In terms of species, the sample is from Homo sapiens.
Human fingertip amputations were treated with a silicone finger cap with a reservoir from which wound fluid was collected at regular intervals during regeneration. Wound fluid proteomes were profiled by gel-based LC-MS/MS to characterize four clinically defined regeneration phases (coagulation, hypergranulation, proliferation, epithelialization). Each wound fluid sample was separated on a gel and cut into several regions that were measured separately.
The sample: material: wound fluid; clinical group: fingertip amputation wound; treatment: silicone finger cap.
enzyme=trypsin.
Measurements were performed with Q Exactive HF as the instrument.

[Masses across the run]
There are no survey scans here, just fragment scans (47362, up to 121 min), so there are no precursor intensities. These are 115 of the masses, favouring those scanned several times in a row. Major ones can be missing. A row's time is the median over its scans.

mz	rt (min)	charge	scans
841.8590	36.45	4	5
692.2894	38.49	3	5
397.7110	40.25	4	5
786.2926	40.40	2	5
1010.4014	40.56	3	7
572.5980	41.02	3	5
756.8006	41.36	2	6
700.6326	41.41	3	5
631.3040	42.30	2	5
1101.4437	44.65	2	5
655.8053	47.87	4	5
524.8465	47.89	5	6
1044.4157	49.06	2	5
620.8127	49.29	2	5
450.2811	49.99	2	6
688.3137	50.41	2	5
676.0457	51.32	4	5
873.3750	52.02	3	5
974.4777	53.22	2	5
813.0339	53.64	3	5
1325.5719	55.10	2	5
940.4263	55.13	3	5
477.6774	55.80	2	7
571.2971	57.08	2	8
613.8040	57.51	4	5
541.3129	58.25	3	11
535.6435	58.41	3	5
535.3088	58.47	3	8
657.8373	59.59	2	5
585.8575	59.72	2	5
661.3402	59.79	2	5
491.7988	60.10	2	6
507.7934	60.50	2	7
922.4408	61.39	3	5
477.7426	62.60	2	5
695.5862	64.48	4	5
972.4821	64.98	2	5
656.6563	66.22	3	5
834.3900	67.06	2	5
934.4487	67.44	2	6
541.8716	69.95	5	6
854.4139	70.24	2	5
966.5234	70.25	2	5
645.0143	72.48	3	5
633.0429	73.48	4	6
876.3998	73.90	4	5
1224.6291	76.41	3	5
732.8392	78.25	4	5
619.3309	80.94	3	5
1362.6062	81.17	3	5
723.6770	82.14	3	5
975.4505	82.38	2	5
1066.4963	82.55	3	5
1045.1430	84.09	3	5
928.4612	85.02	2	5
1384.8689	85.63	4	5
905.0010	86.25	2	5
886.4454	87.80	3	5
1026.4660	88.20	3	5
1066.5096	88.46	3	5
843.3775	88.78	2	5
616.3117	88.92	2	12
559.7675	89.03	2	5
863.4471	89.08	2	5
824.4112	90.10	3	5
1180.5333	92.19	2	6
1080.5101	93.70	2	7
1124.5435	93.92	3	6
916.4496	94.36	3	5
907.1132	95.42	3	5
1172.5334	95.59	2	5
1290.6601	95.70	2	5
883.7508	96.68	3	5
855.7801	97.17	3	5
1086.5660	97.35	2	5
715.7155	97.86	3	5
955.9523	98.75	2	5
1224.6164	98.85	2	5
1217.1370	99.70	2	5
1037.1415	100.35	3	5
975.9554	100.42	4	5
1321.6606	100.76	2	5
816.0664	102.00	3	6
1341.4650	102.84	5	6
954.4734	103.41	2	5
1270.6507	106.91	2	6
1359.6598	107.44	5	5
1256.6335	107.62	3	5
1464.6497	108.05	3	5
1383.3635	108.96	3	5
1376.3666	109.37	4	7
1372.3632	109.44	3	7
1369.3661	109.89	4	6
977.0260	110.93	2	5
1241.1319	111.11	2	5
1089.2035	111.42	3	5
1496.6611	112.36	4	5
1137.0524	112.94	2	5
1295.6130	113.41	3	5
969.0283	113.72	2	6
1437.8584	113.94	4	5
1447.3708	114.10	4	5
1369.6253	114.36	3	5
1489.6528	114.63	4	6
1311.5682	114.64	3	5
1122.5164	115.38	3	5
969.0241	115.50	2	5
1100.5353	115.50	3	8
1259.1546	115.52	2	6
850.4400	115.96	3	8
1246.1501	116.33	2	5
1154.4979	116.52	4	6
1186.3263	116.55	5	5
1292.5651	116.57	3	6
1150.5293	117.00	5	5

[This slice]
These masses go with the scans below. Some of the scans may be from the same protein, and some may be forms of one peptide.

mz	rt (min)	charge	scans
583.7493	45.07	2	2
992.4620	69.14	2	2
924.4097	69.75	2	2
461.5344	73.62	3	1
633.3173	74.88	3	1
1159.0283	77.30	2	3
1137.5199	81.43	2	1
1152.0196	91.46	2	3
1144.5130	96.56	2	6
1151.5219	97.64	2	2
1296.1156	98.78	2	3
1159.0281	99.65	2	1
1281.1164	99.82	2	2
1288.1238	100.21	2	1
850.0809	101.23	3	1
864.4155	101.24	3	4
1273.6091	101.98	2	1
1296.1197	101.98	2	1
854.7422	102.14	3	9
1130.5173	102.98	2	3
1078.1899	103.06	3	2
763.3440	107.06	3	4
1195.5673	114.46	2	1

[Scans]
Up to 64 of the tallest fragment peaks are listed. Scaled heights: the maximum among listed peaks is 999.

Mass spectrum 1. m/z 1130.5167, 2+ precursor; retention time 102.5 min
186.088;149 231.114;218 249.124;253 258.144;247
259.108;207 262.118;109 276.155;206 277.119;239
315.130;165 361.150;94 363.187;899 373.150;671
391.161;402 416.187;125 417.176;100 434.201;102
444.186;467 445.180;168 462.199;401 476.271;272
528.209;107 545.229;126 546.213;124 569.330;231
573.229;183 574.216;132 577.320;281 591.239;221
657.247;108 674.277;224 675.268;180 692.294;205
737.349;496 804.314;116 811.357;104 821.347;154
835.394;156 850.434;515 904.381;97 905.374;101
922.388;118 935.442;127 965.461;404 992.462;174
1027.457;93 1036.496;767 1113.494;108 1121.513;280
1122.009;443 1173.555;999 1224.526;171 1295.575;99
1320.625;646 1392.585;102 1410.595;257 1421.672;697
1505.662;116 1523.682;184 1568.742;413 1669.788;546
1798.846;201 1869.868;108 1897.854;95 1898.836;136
Sequences that fit:
  EFNAETFTFHADIC(+57.02)TLSEK 99%
Marked peaks: {"y10": 1173.555, "y3": 363.187, "y9": 1036.496, "y12": 1421.672, "b3-H2O": 373.150, "y11": 1320.625, "y14": 1669.788, "y7": 850.434, "y6": 737.349, "b4-H2O": 444.186, "prec-NH3²⁺": 1122.009, "y13": 1568.742, "y8": 965.461, "b3": 391.161, "b4": 462.199, "y5": 577.320, "prec-H2O²⁺": 1121.513, "y4": 476.271, "b12": 1410.595, "a2": 249.124, "y2-H2O": 258.144, "b2": 277.119, "b6-H2O": 674.277, "b5": 591.239, "b2-H2O": 259.108, "y2": 276.155, "b6": 692.294, "y15": 1798.846, "b13": 1523.682, "b5-H2O": 573.229, "b6-NH3": 675.268, "y17²⁺": 992.462, "b10": 1224.526, "int. NAE": 315.130, "y14²⁺": 835.394, "b7-H2O": 821.347, "int. NA": 186.088, "b5-NH3": 574.216, "y16²⁺": 935.442, "b8-H2O": 922.388, "b13-H2O": 1505.662, "int. FN": 262.118, "y16": 1869.868, "a4": 434.201, "b12-H2O": 1392.585, "b11": 1295.575, "b16": 1897.854}

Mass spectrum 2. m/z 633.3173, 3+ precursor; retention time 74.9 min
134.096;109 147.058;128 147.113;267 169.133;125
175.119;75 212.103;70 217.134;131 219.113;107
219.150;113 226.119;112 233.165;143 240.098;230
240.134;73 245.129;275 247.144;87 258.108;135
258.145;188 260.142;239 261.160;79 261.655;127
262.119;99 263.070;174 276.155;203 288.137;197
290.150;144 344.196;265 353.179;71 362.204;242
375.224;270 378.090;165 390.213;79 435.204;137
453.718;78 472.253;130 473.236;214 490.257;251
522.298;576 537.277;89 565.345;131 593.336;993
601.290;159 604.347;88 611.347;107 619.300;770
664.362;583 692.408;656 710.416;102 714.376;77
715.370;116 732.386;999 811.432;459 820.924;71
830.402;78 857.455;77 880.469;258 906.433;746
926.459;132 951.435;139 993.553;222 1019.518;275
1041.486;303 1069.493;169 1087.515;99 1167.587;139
Sequences that fit:
  EQLKAVM(+57.02)DDFAAFVEK 45%
  EQLK(+57.02)AVMDDFAAFVEK 30%
The doubt is over which residue is modified.
Marked peaks (first sequence): {"y5": 593.336, "y6": 664.362, "y4": 522.298, "y7": 811.432, "y9": 1041.486, "y3": 375.224, "y1": 147.113, "b2-H2O": 240.098, "y2": 276.155, "y2-H2O": 258.145, "b9-H2O": 1069.493, "int. FAA": 290.150, "b2": 258.108, "y8": 926.459, "y4²⁺": 261.655, "b9": 1087.515, "b7": 857.455, "b3-H2O": 353.179, "y14²⁺": 820.924}

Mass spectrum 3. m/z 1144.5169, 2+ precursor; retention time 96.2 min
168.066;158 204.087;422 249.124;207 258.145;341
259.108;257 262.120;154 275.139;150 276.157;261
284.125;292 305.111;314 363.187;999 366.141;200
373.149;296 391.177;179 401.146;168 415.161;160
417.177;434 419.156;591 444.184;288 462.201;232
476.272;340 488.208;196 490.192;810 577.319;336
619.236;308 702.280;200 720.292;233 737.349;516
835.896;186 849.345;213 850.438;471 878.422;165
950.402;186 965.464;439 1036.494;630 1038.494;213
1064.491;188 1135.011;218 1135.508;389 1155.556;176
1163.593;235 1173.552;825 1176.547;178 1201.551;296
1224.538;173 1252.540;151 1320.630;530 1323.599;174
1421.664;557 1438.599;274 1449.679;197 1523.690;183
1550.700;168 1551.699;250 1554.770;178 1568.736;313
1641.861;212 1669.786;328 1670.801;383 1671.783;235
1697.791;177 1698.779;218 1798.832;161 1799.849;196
Relative to scan 1, this peptide measures about 28.00 Da heavier. Shared peaks include scan 1's y8, y9, y10, y11, y12, y13, y14 and y15. Moved by the same mass: scan 1's b2 to 305.111, b3 to 419.156, b4 to 490.192, b5 to 619.236, b6 to 720.292.
Sequences that fit:
  (+27.99)-EFNAETFTFHADIC(+57.02)TLSEK 85%
Marked peaks: {"y3": 363.187, "y10": 1173.552, "b4": 490.192, "y9": 1036.494, "b3": 419.156, "y12": 1421.664, "y11": 1320.630, "y6": 737.349, "y7": 850.438, "y8": 965.464, "prec-H2O²⁺": 1135.508, "y14 iso1": 1670.801, "y2-H2O": 258.145, "y4": 476.272, "y5": 577.319, "y14": 1669.786, "b2": 305.111, "y13": 1568.736, "b5": 619.236, "b12": 1438.599, "y2": 276.157, "b13": 1551.699, "b6": 720.292, "a4": 462.201, "b7-H2O": 849.345, "int. TF": 249.124, "b6-H2O": 702.280, "y15 iso1": 1799.849, "b8-H2O": 950.402, "a13": 1523.690, "y10-H2O": 1155.556, "a10": 1224.538, "b3-H2O": 401.146, "y15": 1798.832, "int. FN": 262.120, "b10": 1252.540}

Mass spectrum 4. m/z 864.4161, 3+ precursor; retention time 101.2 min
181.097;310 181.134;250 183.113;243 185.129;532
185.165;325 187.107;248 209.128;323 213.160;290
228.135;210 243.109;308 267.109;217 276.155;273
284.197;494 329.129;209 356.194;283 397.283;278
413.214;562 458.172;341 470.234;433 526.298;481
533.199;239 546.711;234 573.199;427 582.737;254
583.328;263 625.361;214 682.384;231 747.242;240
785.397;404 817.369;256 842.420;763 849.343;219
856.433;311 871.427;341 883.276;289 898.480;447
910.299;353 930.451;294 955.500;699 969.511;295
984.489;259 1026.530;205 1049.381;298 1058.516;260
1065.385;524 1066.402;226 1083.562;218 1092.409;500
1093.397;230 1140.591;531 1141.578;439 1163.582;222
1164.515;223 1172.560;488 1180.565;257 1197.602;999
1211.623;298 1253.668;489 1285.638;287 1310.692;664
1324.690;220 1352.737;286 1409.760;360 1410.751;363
Sequences that fit:
  M(+15.99)PC(+57.02)AEDYLSVVLNQLC(+57.02)VLH(+57.02)EK 35%
  (+57.02)-M(+15.99)PC(+57.02)AEDYLSVVLNQLC(+57.02)VLHEK 10%
The doubt is over which residue is modified.
Marked peaks (first sequence): {"y9": 1197.602, "y6": 842.420, "y7": 955.500, "y10": 1310.692, "y3": 470.234, "int. PC(+57.02)AED": 573.199, "y11": 1409.760, "int. PC(+57.02)AE": 458.172, "b2-CH4SO": 181.097, "int. LNQ": 356.194, "y2": 276.155, "y4": 583.328, "y9-NH3": 1180.565, "y5": 682.384, "y8": 1083.562, "int. PC(+57.02)A": 329.129}

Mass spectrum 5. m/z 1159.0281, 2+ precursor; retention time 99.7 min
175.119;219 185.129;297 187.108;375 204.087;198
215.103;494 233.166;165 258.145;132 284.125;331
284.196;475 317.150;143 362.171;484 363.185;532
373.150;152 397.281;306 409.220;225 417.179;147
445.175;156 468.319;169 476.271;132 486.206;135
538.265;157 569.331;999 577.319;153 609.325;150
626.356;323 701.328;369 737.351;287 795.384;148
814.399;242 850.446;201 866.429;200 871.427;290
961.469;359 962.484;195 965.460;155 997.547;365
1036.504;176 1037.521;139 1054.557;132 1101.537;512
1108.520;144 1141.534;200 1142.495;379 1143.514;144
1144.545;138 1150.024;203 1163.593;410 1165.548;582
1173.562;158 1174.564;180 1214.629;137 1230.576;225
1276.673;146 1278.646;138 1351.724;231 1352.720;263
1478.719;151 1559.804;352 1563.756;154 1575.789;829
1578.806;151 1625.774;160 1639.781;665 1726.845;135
Compared with scan 1, the neutral mass is about 57.02 Da heavier. Recurring here: scan 1's y3, y4, y5, y6, y7, y8 and y9. Shifted by that mass: that scan's y10 to 1230.576, y12 to 1478.719, y13 to 1625.774, y14 to 1726.845.
Sequences that fit:
  EFNAETFTFH(+57.02)ADIC(+57.02)TLSEK 70%
Marked peaks: {"y3": 363.185, "y6": 737.351, "y10": 1230.576, "prec-H2O²⁺": 1150.024, "y7": 850.446, "y9": 1036.504, "y13": 1625.774, "b4-NH3": 445.175, "y8": 965.460, "y5": 577.319, "b3-H2O": 373.150, "y12": 1478.719, "y14": 1726.845, "y4": 476.271, "y2-H2O": 258.145}

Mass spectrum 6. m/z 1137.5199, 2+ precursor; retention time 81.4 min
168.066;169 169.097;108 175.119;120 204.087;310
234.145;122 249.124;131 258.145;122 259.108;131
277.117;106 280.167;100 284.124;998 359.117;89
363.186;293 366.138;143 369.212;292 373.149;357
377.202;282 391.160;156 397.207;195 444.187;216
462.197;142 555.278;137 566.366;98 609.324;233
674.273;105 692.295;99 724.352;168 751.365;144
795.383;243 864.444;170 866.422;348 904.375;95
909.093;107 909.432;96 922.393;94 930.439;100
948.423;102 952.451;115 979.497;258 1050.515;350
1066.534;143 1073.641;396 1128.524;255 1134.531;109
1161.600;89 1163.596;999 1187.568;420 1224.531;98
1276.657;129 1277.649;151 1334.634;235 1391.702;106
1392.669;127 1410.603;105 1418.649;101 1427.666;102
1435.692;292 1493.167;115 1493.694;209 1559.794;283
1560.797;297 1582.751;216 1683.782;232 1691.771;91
Relative to scan 1, this peptide measures about 14.01 Da heavier. Recurring here: that scan's b2, b3, b4, b6, b10 and b12. Moved by the same mass: that scan's y3 to 377.202, y6 to 751.365, y7 to 864.444, y9 to 1050.515, y10 to 1187.568.
Sequences that fit:
  EFNAETFTFHADIC(+57.02)TLSE(+14.02)K 60%
Marked peaks: {"y10": 1187.568, "b3-H2O": 373.149, "y9": 1050.515, "y12": 1435.692, "y3": 377.202, "prec-H2O²⁺": 1128.524, "y11": 1334.634, "y14": 1683.782, "b4-H2O": 444.187, "y13": 1582.751, "y7": 864.444, "b3": 391.160, "y6": 751.365, "b4": 462.197, "a2": 249.124, "b2-H2O": 259.108, "b2": 277.117, "b6-H2O": 674.273, "b12": 1410.603, "y12-NH3": 1418.649, "b6": 692.295, "b10": 1224.531, "b8-H2O": 922.393}

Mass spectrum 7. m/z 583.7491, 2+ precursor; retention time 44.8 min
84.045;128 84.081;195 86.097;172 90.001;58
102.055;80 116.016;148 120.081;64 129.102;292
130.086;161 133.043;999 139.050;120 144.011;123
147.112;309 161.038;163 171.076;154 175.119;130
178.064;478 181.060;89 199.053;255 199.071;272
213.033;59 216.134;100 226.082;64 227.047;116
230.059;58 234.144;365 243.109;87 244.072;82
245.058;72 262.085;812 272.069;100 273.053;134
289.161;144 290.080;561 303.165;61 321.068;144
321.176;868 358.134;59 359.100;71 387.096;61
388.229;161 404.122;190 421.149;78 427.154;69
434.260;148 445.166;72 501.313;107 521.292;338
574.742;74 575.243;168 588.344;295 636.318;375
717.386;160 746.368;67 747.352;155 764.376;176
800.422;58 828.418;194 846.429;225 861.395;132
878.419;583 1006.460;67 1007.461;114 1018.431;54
Sequences that fit:
  C(+57.02)C(+57.02)T(+27.99)ESLVNR 90%
Marked peaks: {"a1": 133.043, "y5": 588.344, "y7": 846.429, "y7-H2O": 828.418, "imm. L/I": 86.097, "y3": 388.229, "y6": 717.386, "y2": 289.161, "b2": 321.068, "y1": 175.119, "imm. E-H2O": 84.045, "y4": 501.313, "imm. E": 102.055, "prec-H2O²⁺": 574.742, "y8": 1006.460}

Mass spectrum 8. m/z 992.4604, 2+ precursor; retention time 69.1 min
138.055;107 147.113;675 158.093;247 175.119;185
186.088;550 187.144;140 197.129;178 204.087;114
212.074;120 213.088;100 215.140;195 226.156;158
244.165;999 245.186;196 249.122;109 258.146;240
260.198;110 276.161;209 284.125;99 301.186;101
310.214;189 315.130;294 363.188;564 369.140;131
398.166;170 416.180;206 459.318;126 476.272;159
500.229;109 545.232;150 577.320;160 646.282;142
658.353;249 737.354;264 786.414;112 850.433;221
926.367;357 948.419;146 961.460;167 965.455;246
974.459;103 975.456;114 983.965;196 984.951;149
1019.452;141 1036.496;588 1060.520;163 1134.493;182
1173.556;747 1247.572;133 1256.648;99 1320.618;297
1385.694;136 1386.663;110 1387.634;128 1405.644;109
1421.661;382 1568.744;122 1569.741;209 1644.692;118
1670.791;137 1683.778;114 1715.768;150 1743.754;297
Against scan 1, this peptide measures about 276.11 Da lighter. Recurring here: that scan's y6, y7, y8, y9, y10, y11, y12 and y13. Shifted by that mass: scan 1's b4 to 186.088 (b2 here), b5 to 315.130 (b3 here), b6 to 416.180 (b4 here), b10 to 948.419 (b8 here), b11 to 1019.452 (b9 here).
Sequences that fit:
  NAETFTFHADIC(+57.02)TLSEK 99%
Marked peaks: {"y10": 1173.556, "y1": 147.113, "y9": 1036.496, "y3": 363.188, "b2": 186.088, "y12": 1421.661, "y11": 1320.618, "b3": 315.130, "y6": 737.354, "a2": 158.093, "y8": 965.455, "y2-H2O": 258.146, "y7": 850.433, "y13 iso1": 1569.741, "b4": 416.180, "int. TL": 215.140, "b10": 1134.493, "int. TL-H2O": 197.129, "b4-H2O": 398.166, "y5": 577.320, "y4": 476.272, "b5-H2O": 545.232, "b8": 948.419, "b6-H2O": 646.282, "b9": 1019.452, "int. TL-CO": 187.144, "b11": 1247.572, "y13": 1568.744, "int. TF": 249.122}

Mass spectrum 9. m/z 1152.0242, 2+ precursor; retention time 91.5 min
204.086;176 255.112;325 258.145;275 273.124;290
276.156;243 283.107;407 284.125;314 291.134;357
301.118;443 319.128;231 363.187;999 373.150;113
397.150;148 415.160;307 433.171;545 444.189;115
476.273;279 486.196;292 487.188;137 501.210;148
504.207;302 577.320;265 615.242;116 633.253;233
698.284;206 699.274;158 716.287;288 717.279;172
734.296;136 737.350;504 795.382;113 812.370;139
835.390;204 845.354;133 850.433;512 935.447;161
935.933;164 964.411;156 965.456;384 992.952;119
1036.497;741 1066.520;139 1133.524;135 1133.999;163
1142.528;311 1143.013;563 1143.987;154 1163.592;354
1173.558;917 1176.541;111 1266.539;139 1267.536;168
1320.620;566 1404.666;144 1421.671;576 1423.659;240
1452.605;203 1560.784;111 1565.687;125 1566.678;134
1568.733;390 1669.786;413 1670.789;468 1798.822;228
Sequences that fit: unassigned

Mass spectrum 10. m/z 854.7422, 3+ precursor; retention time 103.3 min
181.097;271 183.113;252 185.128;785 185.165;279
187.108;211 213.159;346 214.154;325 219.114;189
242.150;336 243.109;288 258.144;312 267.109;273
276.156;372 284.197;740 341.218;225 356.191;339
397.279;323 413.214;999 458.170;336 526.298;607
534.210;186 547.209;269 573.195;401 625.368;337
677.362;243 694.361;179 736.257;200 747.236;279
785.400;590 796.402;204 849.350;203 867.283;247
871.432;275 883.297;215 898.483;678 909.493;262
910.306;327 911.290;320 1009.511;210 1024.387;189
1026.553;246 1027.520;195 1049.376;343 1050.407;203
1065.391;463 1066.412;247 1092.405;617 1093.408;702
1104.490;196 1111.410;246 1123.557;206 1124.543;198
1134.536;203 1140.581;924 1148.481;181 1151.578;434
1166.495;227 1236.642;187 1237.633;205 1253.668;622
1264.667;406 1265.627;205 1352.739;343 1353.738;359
Sequences that fit:
  M(+15.99)PC(+57.02)AEDYLS(+27.99)VVLNQLC(+57.02)VLHEK 60%
  (+27.99)-M(+15.99)PC(+57.02)AEDYLSVVLNQLC(+57.02)VLHEK 15%
The doubt is over which residue is modified.
Marked peaks (first sequence): {"y3": 413.214, "y9": 1140.581, "b9-H2O": 1093.408, "y7": 898.483, "y10": 1253.668, "y4": 526.298, "y6": 785.400, "int. PC(+57.02)AED": 573.195, "y2": 276.156, "y11 iso1": 1353.738, "y11": 1352.739, "int. LNQ": 356.191, "y5": 625.368, "int. PC(+57.02)AE": 458.170, "y2-H2O": 258.144, "b2-CH4SO": 181.097, "b9": 1111.410, "b7": 883.297, "y8-NH3": 1009.511, "y9-NH3": 1123.557, "int. PC(+57.02)AEDY": 736.257, "y10-NH3": 1236.642}

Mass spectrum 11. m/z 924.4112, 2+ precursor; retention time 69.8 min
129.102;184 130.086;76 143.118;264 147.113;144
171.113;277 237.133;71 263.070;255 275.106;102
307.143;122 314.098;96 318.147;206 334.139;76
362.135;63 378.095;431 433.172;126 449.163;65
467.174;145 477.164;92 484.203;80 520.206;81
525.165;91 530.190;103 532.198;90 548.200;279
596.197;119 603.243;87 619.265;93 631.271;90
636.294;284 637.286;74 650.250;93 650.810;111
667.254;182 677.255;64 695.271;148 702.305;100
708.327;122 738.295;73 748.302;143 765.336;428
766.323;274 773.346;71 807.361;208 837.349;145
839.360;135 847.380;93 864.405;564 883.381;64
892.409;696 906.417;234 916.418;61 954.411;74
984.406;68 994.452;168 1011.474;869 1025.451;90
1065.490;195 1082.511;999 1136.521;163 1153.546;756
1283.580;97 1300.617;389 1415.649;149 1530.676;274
Sequences that fit:
  AVMDDFAAFVEK(+57.02)C(+57.02)C(+57.02)K 15%
  AVMDDFAAFVE(+57.02)KC(+57.02)C(+57.02)K 10%
The doubt is over which residue is modified.
Marked peaks (first sequence): {"b2": 171.113, "a2": 143.118, "y1-H2O": 129.102, "y3": 467.174, "y1": 147.113, "y13²⁺": 839.360, "y2": 307.143, "y1-NH3": 130.086, "y3-H2O": 449.163}

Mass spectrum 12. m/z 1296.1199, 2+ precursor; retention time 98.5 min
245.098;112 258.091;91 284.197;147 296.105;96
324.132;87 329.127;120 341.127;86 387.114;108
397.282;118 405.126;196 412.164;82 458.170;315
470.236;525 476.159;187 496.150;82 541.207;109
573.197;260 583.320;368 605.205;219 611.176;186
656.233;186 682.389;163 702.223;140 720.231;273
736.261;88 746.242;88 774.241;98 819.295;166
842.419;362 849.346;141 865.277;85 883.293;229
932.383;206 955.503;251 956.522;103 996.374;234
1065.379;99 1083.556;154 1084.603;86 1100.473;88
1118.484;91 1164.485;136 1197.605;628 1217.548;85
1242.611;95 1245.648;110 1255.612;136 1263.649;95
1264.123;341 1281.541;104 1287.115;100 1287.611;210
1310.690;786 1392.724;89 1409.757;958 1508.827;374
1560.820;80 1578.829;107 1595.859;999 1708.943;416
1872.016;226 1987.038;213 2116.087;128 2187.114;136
Sequences that fit:
  M(+15.99)PC(+57.02)AEDYLSVVLNQLC(+57.02)VLH(+57.02)EK 45%
  M(+15.99)PC(+57.02)AEDYLSVVLNQLC(+57.02)VLHE(+57.02)K 25%
The doubt is over which residue is modified.
Marked peaks (first sequence): {"y13": 1595.859, "y11": 1409.757, "y10": 1310.690, "y9": 1197.605, "y3": 470.236, "y14": 1708.943, "y12": 1508.827, "y4": 583.320, "y6": 842.419, "prec-CH4SO²⁺": 1264.123, "int. PC(+57.02)AE": 458.170, "b6": 720.231, "int. PC(+57.02)AED": 573.197, "y7": 955.503, "b8": 996.374, "b7": 883.293, "y15": 1872.016, "b5": 605.205, "y16": 1987.038, "prec-NH3²⁺": 1287.611, "b8-CH4SO": 932.383, "b3": 405.126, "b4": 476.159, "b6-CH4SO": 656.233, "b7-CH4SO": 819.295, "y5": 682.389, "y8": 1083.556, "b6-H2O": 702.223, "y18": 2187.114, "y17": 2116.087, "int. PC(+57.02)A": 329.127, "b2": 245.098, "b5-CH4SO": 541.207, "b3-H2O": 387.114, "y13-NH3": 1578.829, "b11": 1281.541, "prec-H2O²⁺": 1287.115, "b10-CH4SO": 1118.484, "int. PC(+57.02)": 258.091, "y11-NH3": 1392.724, "int. PC(+57.02)AEDY": 736.261, "int. H(+57.02)E": 324.132, "b3-CH4SO": 341.127, "b7-H2O": 865.277, "b11-CH4SO": 1217.548, "b4-CH4SO": 412.164}

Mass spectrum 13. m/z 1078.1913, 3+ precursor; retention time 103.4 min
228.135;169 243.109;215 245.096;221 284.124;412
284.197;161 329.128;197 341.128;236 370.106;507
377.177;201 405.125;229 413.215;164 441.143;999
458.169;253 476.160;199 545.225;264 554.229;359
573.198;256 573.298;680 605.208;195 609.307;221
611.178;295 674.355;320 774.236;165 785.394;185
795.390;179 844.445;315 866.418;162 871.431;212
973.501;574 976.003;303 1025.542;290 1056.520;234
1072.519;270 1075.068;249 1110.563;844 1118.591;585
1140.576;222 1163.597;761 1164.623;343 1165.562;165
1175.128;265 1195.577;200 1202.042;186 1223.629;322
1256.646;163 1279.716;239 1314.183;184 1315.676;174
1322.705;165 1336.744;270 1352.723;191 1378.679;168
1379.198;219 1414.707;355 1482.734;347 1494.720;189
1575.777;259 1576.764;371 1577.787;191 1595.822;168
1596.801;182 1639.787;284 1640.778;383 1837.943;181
Sequences that fit: unassigned

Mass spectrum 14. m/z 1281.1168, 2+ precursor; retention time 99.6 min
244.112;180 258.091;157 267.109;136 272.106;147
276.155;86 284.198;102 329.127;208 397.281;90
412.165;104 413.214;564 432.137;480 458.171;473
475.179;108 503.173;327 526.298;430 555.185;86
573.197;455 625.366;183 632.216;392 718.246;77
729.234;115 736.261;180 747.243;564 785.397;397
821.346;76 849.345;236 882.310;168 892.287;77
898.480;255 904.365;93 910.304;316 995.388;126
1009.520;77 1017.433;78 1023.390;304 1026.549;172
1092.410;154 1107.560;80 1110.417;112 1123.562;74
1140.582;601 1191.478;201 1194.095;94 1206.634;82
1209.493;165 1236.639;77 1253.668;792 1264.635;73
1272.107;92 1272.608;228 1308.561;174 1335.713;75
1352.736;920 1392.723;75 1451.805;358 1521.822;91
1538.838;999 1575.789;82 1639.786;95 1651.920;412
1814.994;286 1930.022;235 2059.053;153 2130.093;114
Sequences that fit:
  (+43.01)-MPC(+57.02)AEDYLSVVLNQLC(+57.02)VLHEK 85%
Marked peaks: {"y13": 1538.838, "y11": 1352.736, "y10": 1253.668, "y9": 1140.582, "b6": 747.243, "y3": 413.214, "b3": 432.137, "int. PC(+57.02)AE": 458.171, "int. PC(+57.02)AED": 573.197, "y4": 526.298, "y14": 1651.920, "y6": 785.397, "b5": 632.216, "y12": 1451.805, "b4": 503.173, "b7": 910.304, "b8": 1023.390, "y15": 1814.994, "y7": 898.480, "y16": 1930.022, "prec-NH3²⁺": 1272.608, "int. PC(+57.02)A": 329.127, "b10-H2O": 1191.478, "y5": 625.366, "a2": 244.112, "int. PC(+57.02)AEDY": 736.261, "b11": 1308.561, "y8": 1026.549, "a7": 882.310, "b10": 1209.493, "int. PC(+57.02)": 258.091, "b9-H2O": 1092.410, "y17": 2059.053, "b2": 272.106, "int. HE": 267.109, "b6-H2O": 729.234, "y18": 2130.093, "b9": 1110.417, "a4": 475.179, "y20²⁺": 1194.095, "prec-H2O²⁺": 1272.107, "y13-NH3": 1521.822, "y2": 276.155, "y10-NH3": 1236.639, "y8-NH3": 1009.520, "y11-NH3": 1335.713, "y9-NH3": 1123.562}

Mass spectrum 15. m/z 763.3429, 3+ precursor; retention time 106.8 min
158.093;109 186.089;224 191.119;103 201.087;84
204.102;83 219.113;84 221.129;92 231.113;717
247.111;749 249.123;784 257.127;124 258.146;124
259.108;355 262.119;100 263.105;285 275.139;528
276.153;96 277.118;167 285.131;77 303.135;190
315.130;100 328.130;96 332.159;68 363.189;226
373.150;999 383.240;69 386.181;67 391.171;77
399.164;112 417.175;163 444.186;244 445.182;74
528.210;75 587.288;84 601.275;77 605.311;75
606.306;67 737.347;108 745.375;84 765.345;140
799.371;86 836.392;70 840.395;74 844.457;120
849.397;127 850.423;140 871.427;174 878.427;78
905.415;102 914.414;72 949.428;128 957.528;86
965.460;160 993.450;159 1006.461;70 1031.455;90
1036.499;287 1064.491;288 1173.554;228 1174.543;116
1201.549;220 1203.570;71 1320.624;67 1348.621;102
Against scan 1, this peptide measures about 27.99 Da heavier. Shared peaks include scan 1's b2, y2 and y3. Shifted by that mass: scan 1's y5 to 605.311, y6 to 765.345, y7 to 878.427, y8 to 993.450, y9 to 1064.491.
Sequences that fit:
  EFNAETFTFHADIC(+57.02)T(+27.99)LSEK 80%
Marked peaks: {"b3-H2O": 373.150, "a2": 249.123, "b2-H2O": 259.108, "y9": 1064.491, "b4-H2O": 444.186, "y3": 363.189, "y10": 1201.549, "b2": 277.118, "y8": 993.450, "y6": 765.345, "y16²⁺": 949.428, "y14²⁺": 849.397, "y2-H2O": 258.146, "y11": 1348.621, "y15-NH3²⁺": 905.415, "int. NAE": 315.130, "int. FN": 262.119, "y2": 276.153, "int. AE": 201.087, "y7": 878.427, "y10²⁺": 601.275, "y5": 605.311, "y14-H2O²⁺": 840.395, "y17²⁺": 1006.461, "int. TFH": 386.181}

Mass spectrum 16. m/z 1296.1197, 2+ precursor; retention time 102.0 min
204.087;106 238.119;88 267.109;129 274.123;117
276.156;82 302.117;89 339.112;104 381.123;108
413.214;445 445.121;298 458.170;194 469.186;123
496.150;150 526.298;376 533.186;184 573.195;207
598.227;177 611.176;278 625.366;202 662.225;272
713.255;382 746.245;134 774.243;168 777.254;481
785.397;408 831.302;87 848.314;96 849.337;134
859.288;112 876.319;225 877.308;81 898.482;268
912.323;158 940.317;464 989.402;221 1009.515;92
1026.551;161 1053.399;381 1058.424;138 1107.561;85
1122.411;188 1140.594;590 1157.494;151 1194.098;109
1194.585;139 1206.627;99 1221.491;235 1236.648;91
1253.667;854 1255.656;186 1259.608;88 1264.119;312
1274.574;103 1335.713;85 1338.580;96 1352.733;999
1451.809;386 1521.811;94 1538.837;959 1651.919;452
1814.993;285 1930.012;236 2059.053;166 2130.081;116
Compared with scan 14, the neutral mass is about 30.01 Da heavier. Recurring here: scan 14's y12, y13, y14, y15, y16, y17, y18 and y20²⁺. Shifted by that mass: scan 14's b2 to 302.117, b4 to 533.186, b5 to 662.225, b6 to 777.254, b7 to 940.317.
Sequences that fit:
  (+57.02)-M(+15.99)PC(+57.02)AEDYLSVVLNQLC(+57.02)VLHEK 80%
Marked peaks: {"y11": 1352.733, "y13": 1538.837, "y10": 1253.667, "b6": 777.254, "b7": 940.317, "y14": 1651.919, "y3": 413.214, "y6": 785.397, "y12": 1451.809, "b6-CH4SO": 713.255, "b8": 1053.399, "y4": 526.298, "prec-CH4SO²⁺": 1264.119, "y15": 1814.993, "b5": 662.225, "y7": 898.482, "y16": 1930.012, "b10-H2O": 1221.491, "b7-CH4SO": 876.319, "b8-CH4SO": 989.402, "int. PC(+57.02)AED": 573.195, "y5": 625.366, "int. PC(+57.02)AE": 458.170, "b4": 533.186, "b5-CH4SO": 598.227, "y17": 2059.053, "a7": 912.323, "int. HE": 267.109, "b4-CH4SO": 469.186, "a2": 274.123, "y18": 2130.081, "y20²⁺": 1194.098, "b11-CH4SO": 1274.574, "b11": 1338.580, "y13-NH3": 1521.811, "y8-NH3": 1009.515, "y10-NH3": 1236.648, "b2": 302.117, "b2-CH4SO": 238.119, "y11-NH3": 1335.713, "y2": 276.156}

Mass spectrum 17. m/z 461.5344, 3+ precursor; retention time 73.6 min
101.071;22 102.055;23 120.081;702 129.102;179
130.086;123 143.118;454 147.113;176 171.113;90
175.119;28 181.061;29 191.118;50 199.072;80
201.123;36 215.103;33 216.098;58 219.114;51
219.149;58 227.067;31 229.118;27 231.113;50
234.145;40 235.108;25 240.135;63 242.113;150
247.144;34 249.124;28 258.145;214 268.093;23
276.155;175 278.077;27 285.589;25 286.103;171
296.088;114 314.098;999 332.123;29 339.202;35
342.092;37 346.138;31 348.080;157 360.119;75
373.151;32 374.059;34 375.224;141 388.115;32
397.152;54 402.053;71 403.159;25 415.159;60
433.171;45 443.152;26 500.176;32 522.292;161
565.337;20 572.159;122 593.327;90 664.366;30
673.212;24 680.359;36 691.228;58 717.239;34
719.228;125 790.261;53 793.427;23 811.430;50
Sequences that fit:
  AVM(+15.99)DDFAAFVEK + an aluminium ion in place of three protons (+23.958 Da) (site open) 90%
Marked peaks: {"imm. F": 120.081, "a2": 143.118, "y2-H2O": 258.145, "y1-H2O": 129.102, "y1": 147.113, "y2": 276.155, "y4": 522.292, "y3": 375.224, "b6": 719.228, "y1-NH3": 130.086, "b5": 572.159, "y5": 593.327, "b2": 171.113, "int. M(+15.99)DD(+23.96)": 402.053, "b4-H2O": 415.159, "a6": 691.228, "int. FV-CO": 219.149, "b7": 790.261, "int. FA": 219.114, "y7": 811.430, "int. FA-CO": 191.118, "b4": 433.171, "int. VE-CO": 201.123, "int. FV": 247.144, "y6": 664.366, "int. VE": 229.118, "imm. E": 102.055, "y7-H2O": 793.427}

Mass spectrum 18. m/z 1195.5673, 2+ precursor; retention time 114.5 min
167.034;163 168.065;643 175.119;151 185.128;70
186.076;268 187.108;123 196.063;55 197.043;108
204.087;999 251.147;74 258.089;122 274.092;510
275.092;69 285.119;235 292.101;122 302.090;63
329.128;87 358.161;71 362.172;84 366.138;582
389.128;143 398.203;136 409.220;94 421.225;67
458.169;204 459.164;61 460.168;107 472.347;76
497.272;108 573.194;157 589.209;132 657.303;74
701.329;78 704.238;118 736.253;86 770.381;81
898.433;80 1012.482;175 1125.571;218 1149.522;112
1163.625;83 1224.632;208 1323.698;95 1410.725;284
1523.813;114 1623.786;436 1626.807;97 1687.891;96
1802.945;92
Sequences that fit:
  MPC(+57.02)AEDYLSVVLNQLC(+57.02)VLHE 99%
Marked peaks: {"y12": 1410.725, "y2": 285.119, "y9": 1125.571, "y10": 1224.632, "int. PC(+57.02)AE": 458.169, "y8": 1012.482, "int. PC(+57.02)AED": 573.194, "b3": 389.128, "y3": 398.203, "b5": 589.209, "b6": 704.238, "y13": 1523.813, "y4": 497.272, "b4": 460.168, "y11": 1323.698, "int. PC(+57.02)A": 329.128, "int. PC(+57.02)AEDY": 736.253, "y6": 770.381, "y7": 898.433, "y5": 657.303}

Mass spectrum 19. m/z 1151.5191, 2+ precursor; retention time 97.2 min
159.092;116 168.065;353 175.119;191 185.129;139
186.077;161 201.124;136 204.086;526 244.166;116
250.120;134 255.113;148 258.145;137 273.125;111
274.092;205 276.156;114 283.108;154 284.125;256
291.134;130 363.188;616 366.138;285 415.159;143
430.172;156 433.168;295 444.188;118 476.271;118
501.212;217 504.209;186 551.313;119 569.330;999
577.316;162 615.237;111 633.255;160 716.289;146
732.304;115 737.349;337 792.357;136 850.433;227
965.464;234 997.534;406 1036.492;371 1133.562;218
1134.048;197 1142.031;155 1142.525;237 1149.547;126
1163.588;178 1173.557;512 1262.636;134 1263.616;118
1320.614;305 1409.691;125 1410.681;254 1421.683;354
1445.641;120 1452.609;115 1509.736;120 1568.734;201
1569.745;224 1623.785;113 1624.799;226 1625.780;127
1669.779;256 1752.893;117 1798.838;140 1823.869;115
Compared with scan 1, this peptide measures about 42.00 Da heavier. Shared peaks include scan 1's y8, y9, y10, y11, y12, y13, y14 and y15. Moved by the same mass: that scan's b3 to 433.168, b4 to 504.209, b5 to 633.255, b12 to 1452.609.
Sequences that fit:
  (+42.01)-EFNAETFTFHADIC(+57.02)TLSEK 80%
Marked peaks: {"y3": 363.188, "y10": 1173.557, "y9": 1036.492, "y12": 1421.683, "y6": 737.349, "y11": 1320.614, "b3": 433.168, "y14": 1669.779, "prec-H2O²⁺": 1142.525, "y8": 965.464, "y7": 850.433, "y13 iso1": 1569.745, "y13": 1568.734, "b4": 504.209, "y5": 577.316, "b5": 633.255, "b6-H2O": 716.289, "b3-H2O": 415.159, "y15": 1798.838, "y2-H2O": 258.145, "int. LS": 201.124, "a2": 291.134, "y4": 476.271, "b12": 1452.609, "y2": 276.156, "b5-H2O": 615.237}

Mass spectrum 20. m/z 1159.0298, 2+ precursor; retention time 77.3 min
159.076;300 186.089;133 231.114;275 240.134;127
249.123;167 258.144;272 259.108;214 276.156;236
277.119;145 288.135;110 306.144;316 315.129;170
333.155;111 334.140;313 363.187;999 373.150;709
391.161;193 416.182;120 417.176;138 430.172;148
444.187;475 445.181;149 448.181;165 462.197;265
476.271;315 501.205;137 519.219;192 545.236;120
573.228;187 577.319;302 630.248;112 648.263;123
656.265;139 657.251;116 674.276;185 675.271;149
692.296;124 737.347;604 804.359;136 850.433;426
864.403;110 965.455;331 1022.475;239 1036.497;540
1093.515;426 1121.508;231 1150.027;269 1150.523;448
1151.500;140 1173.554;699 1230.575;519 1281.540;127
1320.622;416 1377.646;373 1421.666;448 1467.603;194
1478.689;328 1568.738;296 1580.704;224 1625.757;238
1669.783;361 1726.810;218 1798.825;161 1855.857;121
Sequences that fit:
  EFNAE(+57.02)TFTFHADIC(+57.02)TLSEK 35%
  EFNAETFTFH(+57.02)ADIC(+57.02)TLSEK 30%
The doubt is over which residue is modified.
Marked peaks (first sequence): {"y3": 363.187, "b3-H2O": 373.150, "y10": 1173.554, "y6": 737.347, "y9": 1036.497, "b4-H2O": 444.187, "prec-H2O²⁺ iso1": 1150.523, "y12": 1421.666, "y7": 850.433, "y11": 1320.622, "y14": 1669.783, "y8": 965.455, "y4": 476.271, "y5": 577.319, "y13": 1568.738, "y2-H2O": 258.144, "prec-H2O²⁺": 1150.027, "b4": 462.197, "y2": 276.156, "b13": 1580.704, "b2-H2O": 259.108, "b12": 1467.603, "b3": 391.161, "int. FNAE(+57.02)": 519.219, "a2": 249.123, "b2": 277.119, "int. NA": 186.089, "b10": 1281.540, "b5": 648.263, "y15": 1855.857, "b5-H2O": 630.248, "int. FNA": 333.155}

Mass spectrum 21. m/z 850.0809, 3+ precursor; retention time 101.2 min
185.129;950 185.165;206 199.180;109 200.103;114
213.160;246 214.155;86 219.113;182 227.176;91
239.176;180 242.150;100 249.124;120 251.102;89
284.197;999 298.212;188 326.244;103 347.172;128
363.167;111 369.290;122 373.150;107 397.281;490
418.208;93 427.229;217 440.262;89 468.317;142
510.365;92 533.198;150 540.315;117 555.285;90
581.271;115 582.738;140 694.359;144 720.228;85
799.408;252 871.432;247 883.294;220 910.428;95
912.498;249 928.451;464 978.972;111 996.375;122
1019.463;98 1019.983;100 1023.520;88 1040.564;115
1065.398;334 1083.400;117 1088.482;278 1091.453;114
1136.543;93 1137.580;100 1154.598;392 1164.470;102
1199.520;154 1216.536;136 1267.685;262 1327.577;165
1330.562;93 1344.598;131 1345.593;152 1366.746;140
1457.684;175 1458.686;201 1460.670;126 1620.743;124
Sequences that fit:
  M(+15.99)PC(+57.02)AEDYLSVVLNQLC(+57.02)VLHE(+14.02)K 85%
Marked peaks: {"y9": 1154.598, "b9-H2O": 1065.398, "y10": 1267.685, "y6": 799.408, "y7": 912.498, "b7": 883.294, "y3": 427.229, "y11": 1366.746, "b8": 996.375, "y4": 540.315, "b9": 1083.400, "y8": 1040.564, "b10-H2O": 1164.470, "y9-NH3": 1137.580, "y8-NH3": 1023.520, "b6": 720.228}

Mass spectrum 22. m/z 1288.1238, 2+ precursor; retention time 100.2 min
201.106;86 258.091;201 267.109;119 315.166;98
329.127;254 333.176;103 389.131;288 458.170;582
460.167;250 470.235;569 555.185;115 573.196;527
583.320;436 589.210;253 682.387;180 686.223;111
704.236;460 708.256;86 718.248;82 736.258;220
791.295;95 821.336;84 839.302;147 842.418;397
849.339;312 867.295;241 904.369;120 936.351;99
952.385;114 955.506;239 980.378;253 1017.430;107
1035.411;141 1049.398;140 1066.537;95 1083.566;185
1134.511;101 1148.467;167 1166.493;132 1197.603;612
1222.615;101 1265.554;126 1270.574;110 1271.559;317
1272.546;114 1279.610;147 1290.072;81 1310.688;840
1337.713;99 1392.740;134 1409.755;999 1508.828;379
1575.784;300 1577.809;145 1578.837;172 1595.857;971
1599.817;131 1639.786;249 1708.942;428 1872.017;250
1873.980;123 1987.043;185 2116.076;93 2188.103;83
Compared with scan 18, this peptide measures about 185.11 Da heavier. The peaks in common include scan 18's b3, b4, b5 and b6. Shifted by that mass: that scan's y2 to 470.235 (y3 here), y3 to 583.320 (y4 here), y4 to 682.387 (y5 here), y5 to 842.418 (y6 here), y6 to 955.506 (y7 here).
Sequences that fit:
  MPC(+57.02)AEDYLSVVLNQLC(+57.02)VLHE(+57.02)K 70%
Marked peaks: {"y11": 1409.755, "y13": 1595.857, "y10": 1310.688, "y9": 1197.603, "int. PC(+57.02)AE": 458.170, "y3": 470.235, "int. PC(+57.02)AED": 573.196, "b6": 704.236, "y4": 583.320, "y14": 1708.942, "y6": 842.418, "y12": 1508.828, "b3": 389.131, "int. PC(+57.02)A": 329.127, "b8": 980.378, "b5": 589.210, "b4": 460.167, "y15": 1872.017, "b7": 867.295, "y7": 955.506, "int. PC(+57.02)AEDY": 736.258, "int. PC(+57.02)": 258.091, "y16": 1987.043, "y8": 1083.566, "y5": 682.387, "y13-NH3": 1578.837, "b10-H2O": 1148.467, "prec-NH3²⁺": 1279.610, "a7": 839.302, "b9-H2O": 1049.398, "y11-NH3": 1392.740, "b10": 1166.493, "b11": 1265.554, "a8": 952.385, "b6-H2O": 686.223, "y2": 333.176, "y2-H2O": 315.166, "y8-NH3": 1066.537, "y17": 2116.076, "a2": 201.106}

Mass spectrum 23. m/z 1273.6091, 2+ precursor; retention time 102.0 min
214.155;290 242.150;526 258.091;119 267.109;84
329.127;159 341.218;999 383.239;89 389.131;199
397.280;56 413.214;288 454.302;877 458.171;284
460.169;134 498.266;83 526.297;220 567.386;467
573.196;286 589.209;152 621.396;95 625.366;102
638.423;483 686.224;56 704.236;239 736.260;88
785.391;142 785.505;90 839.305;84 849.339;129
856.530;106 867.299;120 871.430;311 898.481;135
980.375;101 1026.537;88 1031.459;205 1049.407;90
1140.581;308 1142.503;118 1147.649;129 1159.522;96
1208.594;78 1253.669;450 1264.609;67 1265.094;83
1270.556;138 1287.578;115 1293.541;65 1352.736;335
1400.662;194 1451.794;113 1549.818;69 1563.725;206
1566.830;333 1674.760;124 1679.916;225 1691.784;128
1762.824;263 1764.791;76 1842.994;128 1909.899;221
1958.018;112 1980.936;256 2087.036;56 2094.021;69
Compared with scan 14, this peptide measures about 15.02 Da lighter. Shared peaks include that scan's y5, y6, y7, y8, y9, y10, y11 and y12. Moved by the same mass: scan 14's b11 to 1293.541.
Sequences that fit:
  MPC(+57.02)AEDYLS(+27.99)VVLNQLC(+57.02)VLHEK 90%
Marked peaks: {"y10": 1253.669, "y11": 1352.736, "y13": 1566.830, "y9": 1140.581, "y3": 413.214, "int. PC(+57.02)AED": 573.196, "int. PC(+57.02)AE": 458.171, "b6": 704.236, "y14": 1679.916, "y4": 526.297, "b3": 389.131, "int. PC(+57.02)A": 329.127, "b5": 589.209, "y6": 785.391, "y7": 898.481, "b4": 460.169, "y15": 1842.994, "b7": 867.299, "y12": 1451.794, "y16": 1958.018, "y5": 625.366, "b8": 980.375, "int. PC(+57.02)AEDY": 736.260, "y8": 1026.537, "a7": 839.305, "prec-NH3²⁺": 1265.094, "y13-NH3": 1549.818, "prec-H2O²⁺": 1264.609, "b11": 1293.541, "y17": 2087.036, "b6-H2O": 686.224}

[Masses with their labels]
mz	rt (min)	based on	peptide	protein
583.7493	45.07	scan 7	C(+57.02)C(+57.02)T(+27.99)ESLVNR	ALB
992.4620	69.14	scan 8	NAETFTFHADIC(+57.02)TLSEK	ALB
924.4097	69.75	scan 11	AVMDDFAAFVEK(+57.02)C(+57.02)C(+57.02)K (only a guess)	ALB, if the peptide is right
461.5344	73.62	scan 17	AVM(+15.99)DDFAAFVEK plus an aluminium ion in place of three protons (+23.958 Da), site not determined	ALB
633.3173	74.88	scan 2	EQLKAVM(+57.02)DDFAAFVEK (only a guess)	ALB, if the peptide is right
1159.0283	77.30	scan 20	EFNAE(+57.02)TFTFHADIC(+57.02)TLSEK (only a guess)	ALB, if the peptide is right
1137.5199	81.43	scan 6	EFNAETFTFHADIC(+57.02)TLSE(+14.02)K (uncertain)	ALB, if the peptide is right
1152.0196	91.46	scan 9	unlabelled	-
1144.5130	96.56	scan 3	(+27.99)-EFNAETFTFHADIC(+57.02)TLSEK	ALB
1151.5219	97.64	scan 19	(+42.01)-EFNAETFTFHADIC(+57.02)TLSEK (uncertain)	ALB, if the peptide is right
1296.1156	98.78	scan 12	M(+15.99)PC(+57.02)AEDYLSVVLNQLC(+57.02)VLH(+57.02)EK (only a guess)	ALB, if the peptide is right
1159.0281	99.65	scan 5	EFNAETFTFH(+57.02)ADIC(+57.02)TLSEK (uncertain)	ALB, if the peptide is right
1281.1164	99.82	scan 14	(+43.01)-MPC(+57.02)AEDYLSVVLNQLC(+57.02)VLHEK	ALB
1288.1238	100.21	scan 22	MPC(+57.02)AEDYLSVVLNQLC(+57.02)VLHE(+57.02)K (uncertain)	ALB, if the peptide is right
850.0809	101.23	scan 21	M(+15.99)PC(+57.02)AEDYLSVVLNQLC(+57.02)VLHE(+14.02)K	ALB
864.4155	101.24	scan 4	M(+15.99)PC(+57.02)AEDYLSVVLNQLC(+57.02)VLH(+57.02)EK (only a guess)	ALB, if the peptide is right
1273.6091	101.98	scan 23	MPC(+57.02)AEDYLS(+27.99)VVLNQLC(+57.02)VLHEK	ALB
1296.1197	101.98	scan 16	(+57.02)-M(+15.99)PC(+57.02)AEDYLSVVLNQLC(+57.02)VLHEK (uncertain)	ALB, if the peptide is right
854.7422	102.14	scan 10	M(+15.99)PC(+57.02)AEDYLS(+27.99)VVLNQLC(+57.02)VLHEK (uncertain)	ALB, if the peptide is right
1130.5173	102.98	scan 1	EFNAETFTFHADIC(+57.02)TLSEK	ALB
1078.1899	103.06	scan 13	unlabelled	-
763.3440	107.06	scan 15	EFNAETFTFHADIC(+57.02)T(+27.99)LSEK (uncertain)	ALB, if the peptide is right
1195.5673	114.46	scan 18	MPC(+57.02)AEDYLSVVLNQLC(+57.02)VLHE	ALB

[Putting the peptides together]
- Scans 1, 3, 7, 8, 14, 17, 18, 21 and 23: 6 peptides of Albumin (ALB, P02768). These scans cover residues 470-490, 500-508, 525-543 and 570-581 of its 609 residues. Scans 2, 4, 5, 6, 10, 11, 12, 15, 16, 19, 20 and 22 may belong here too.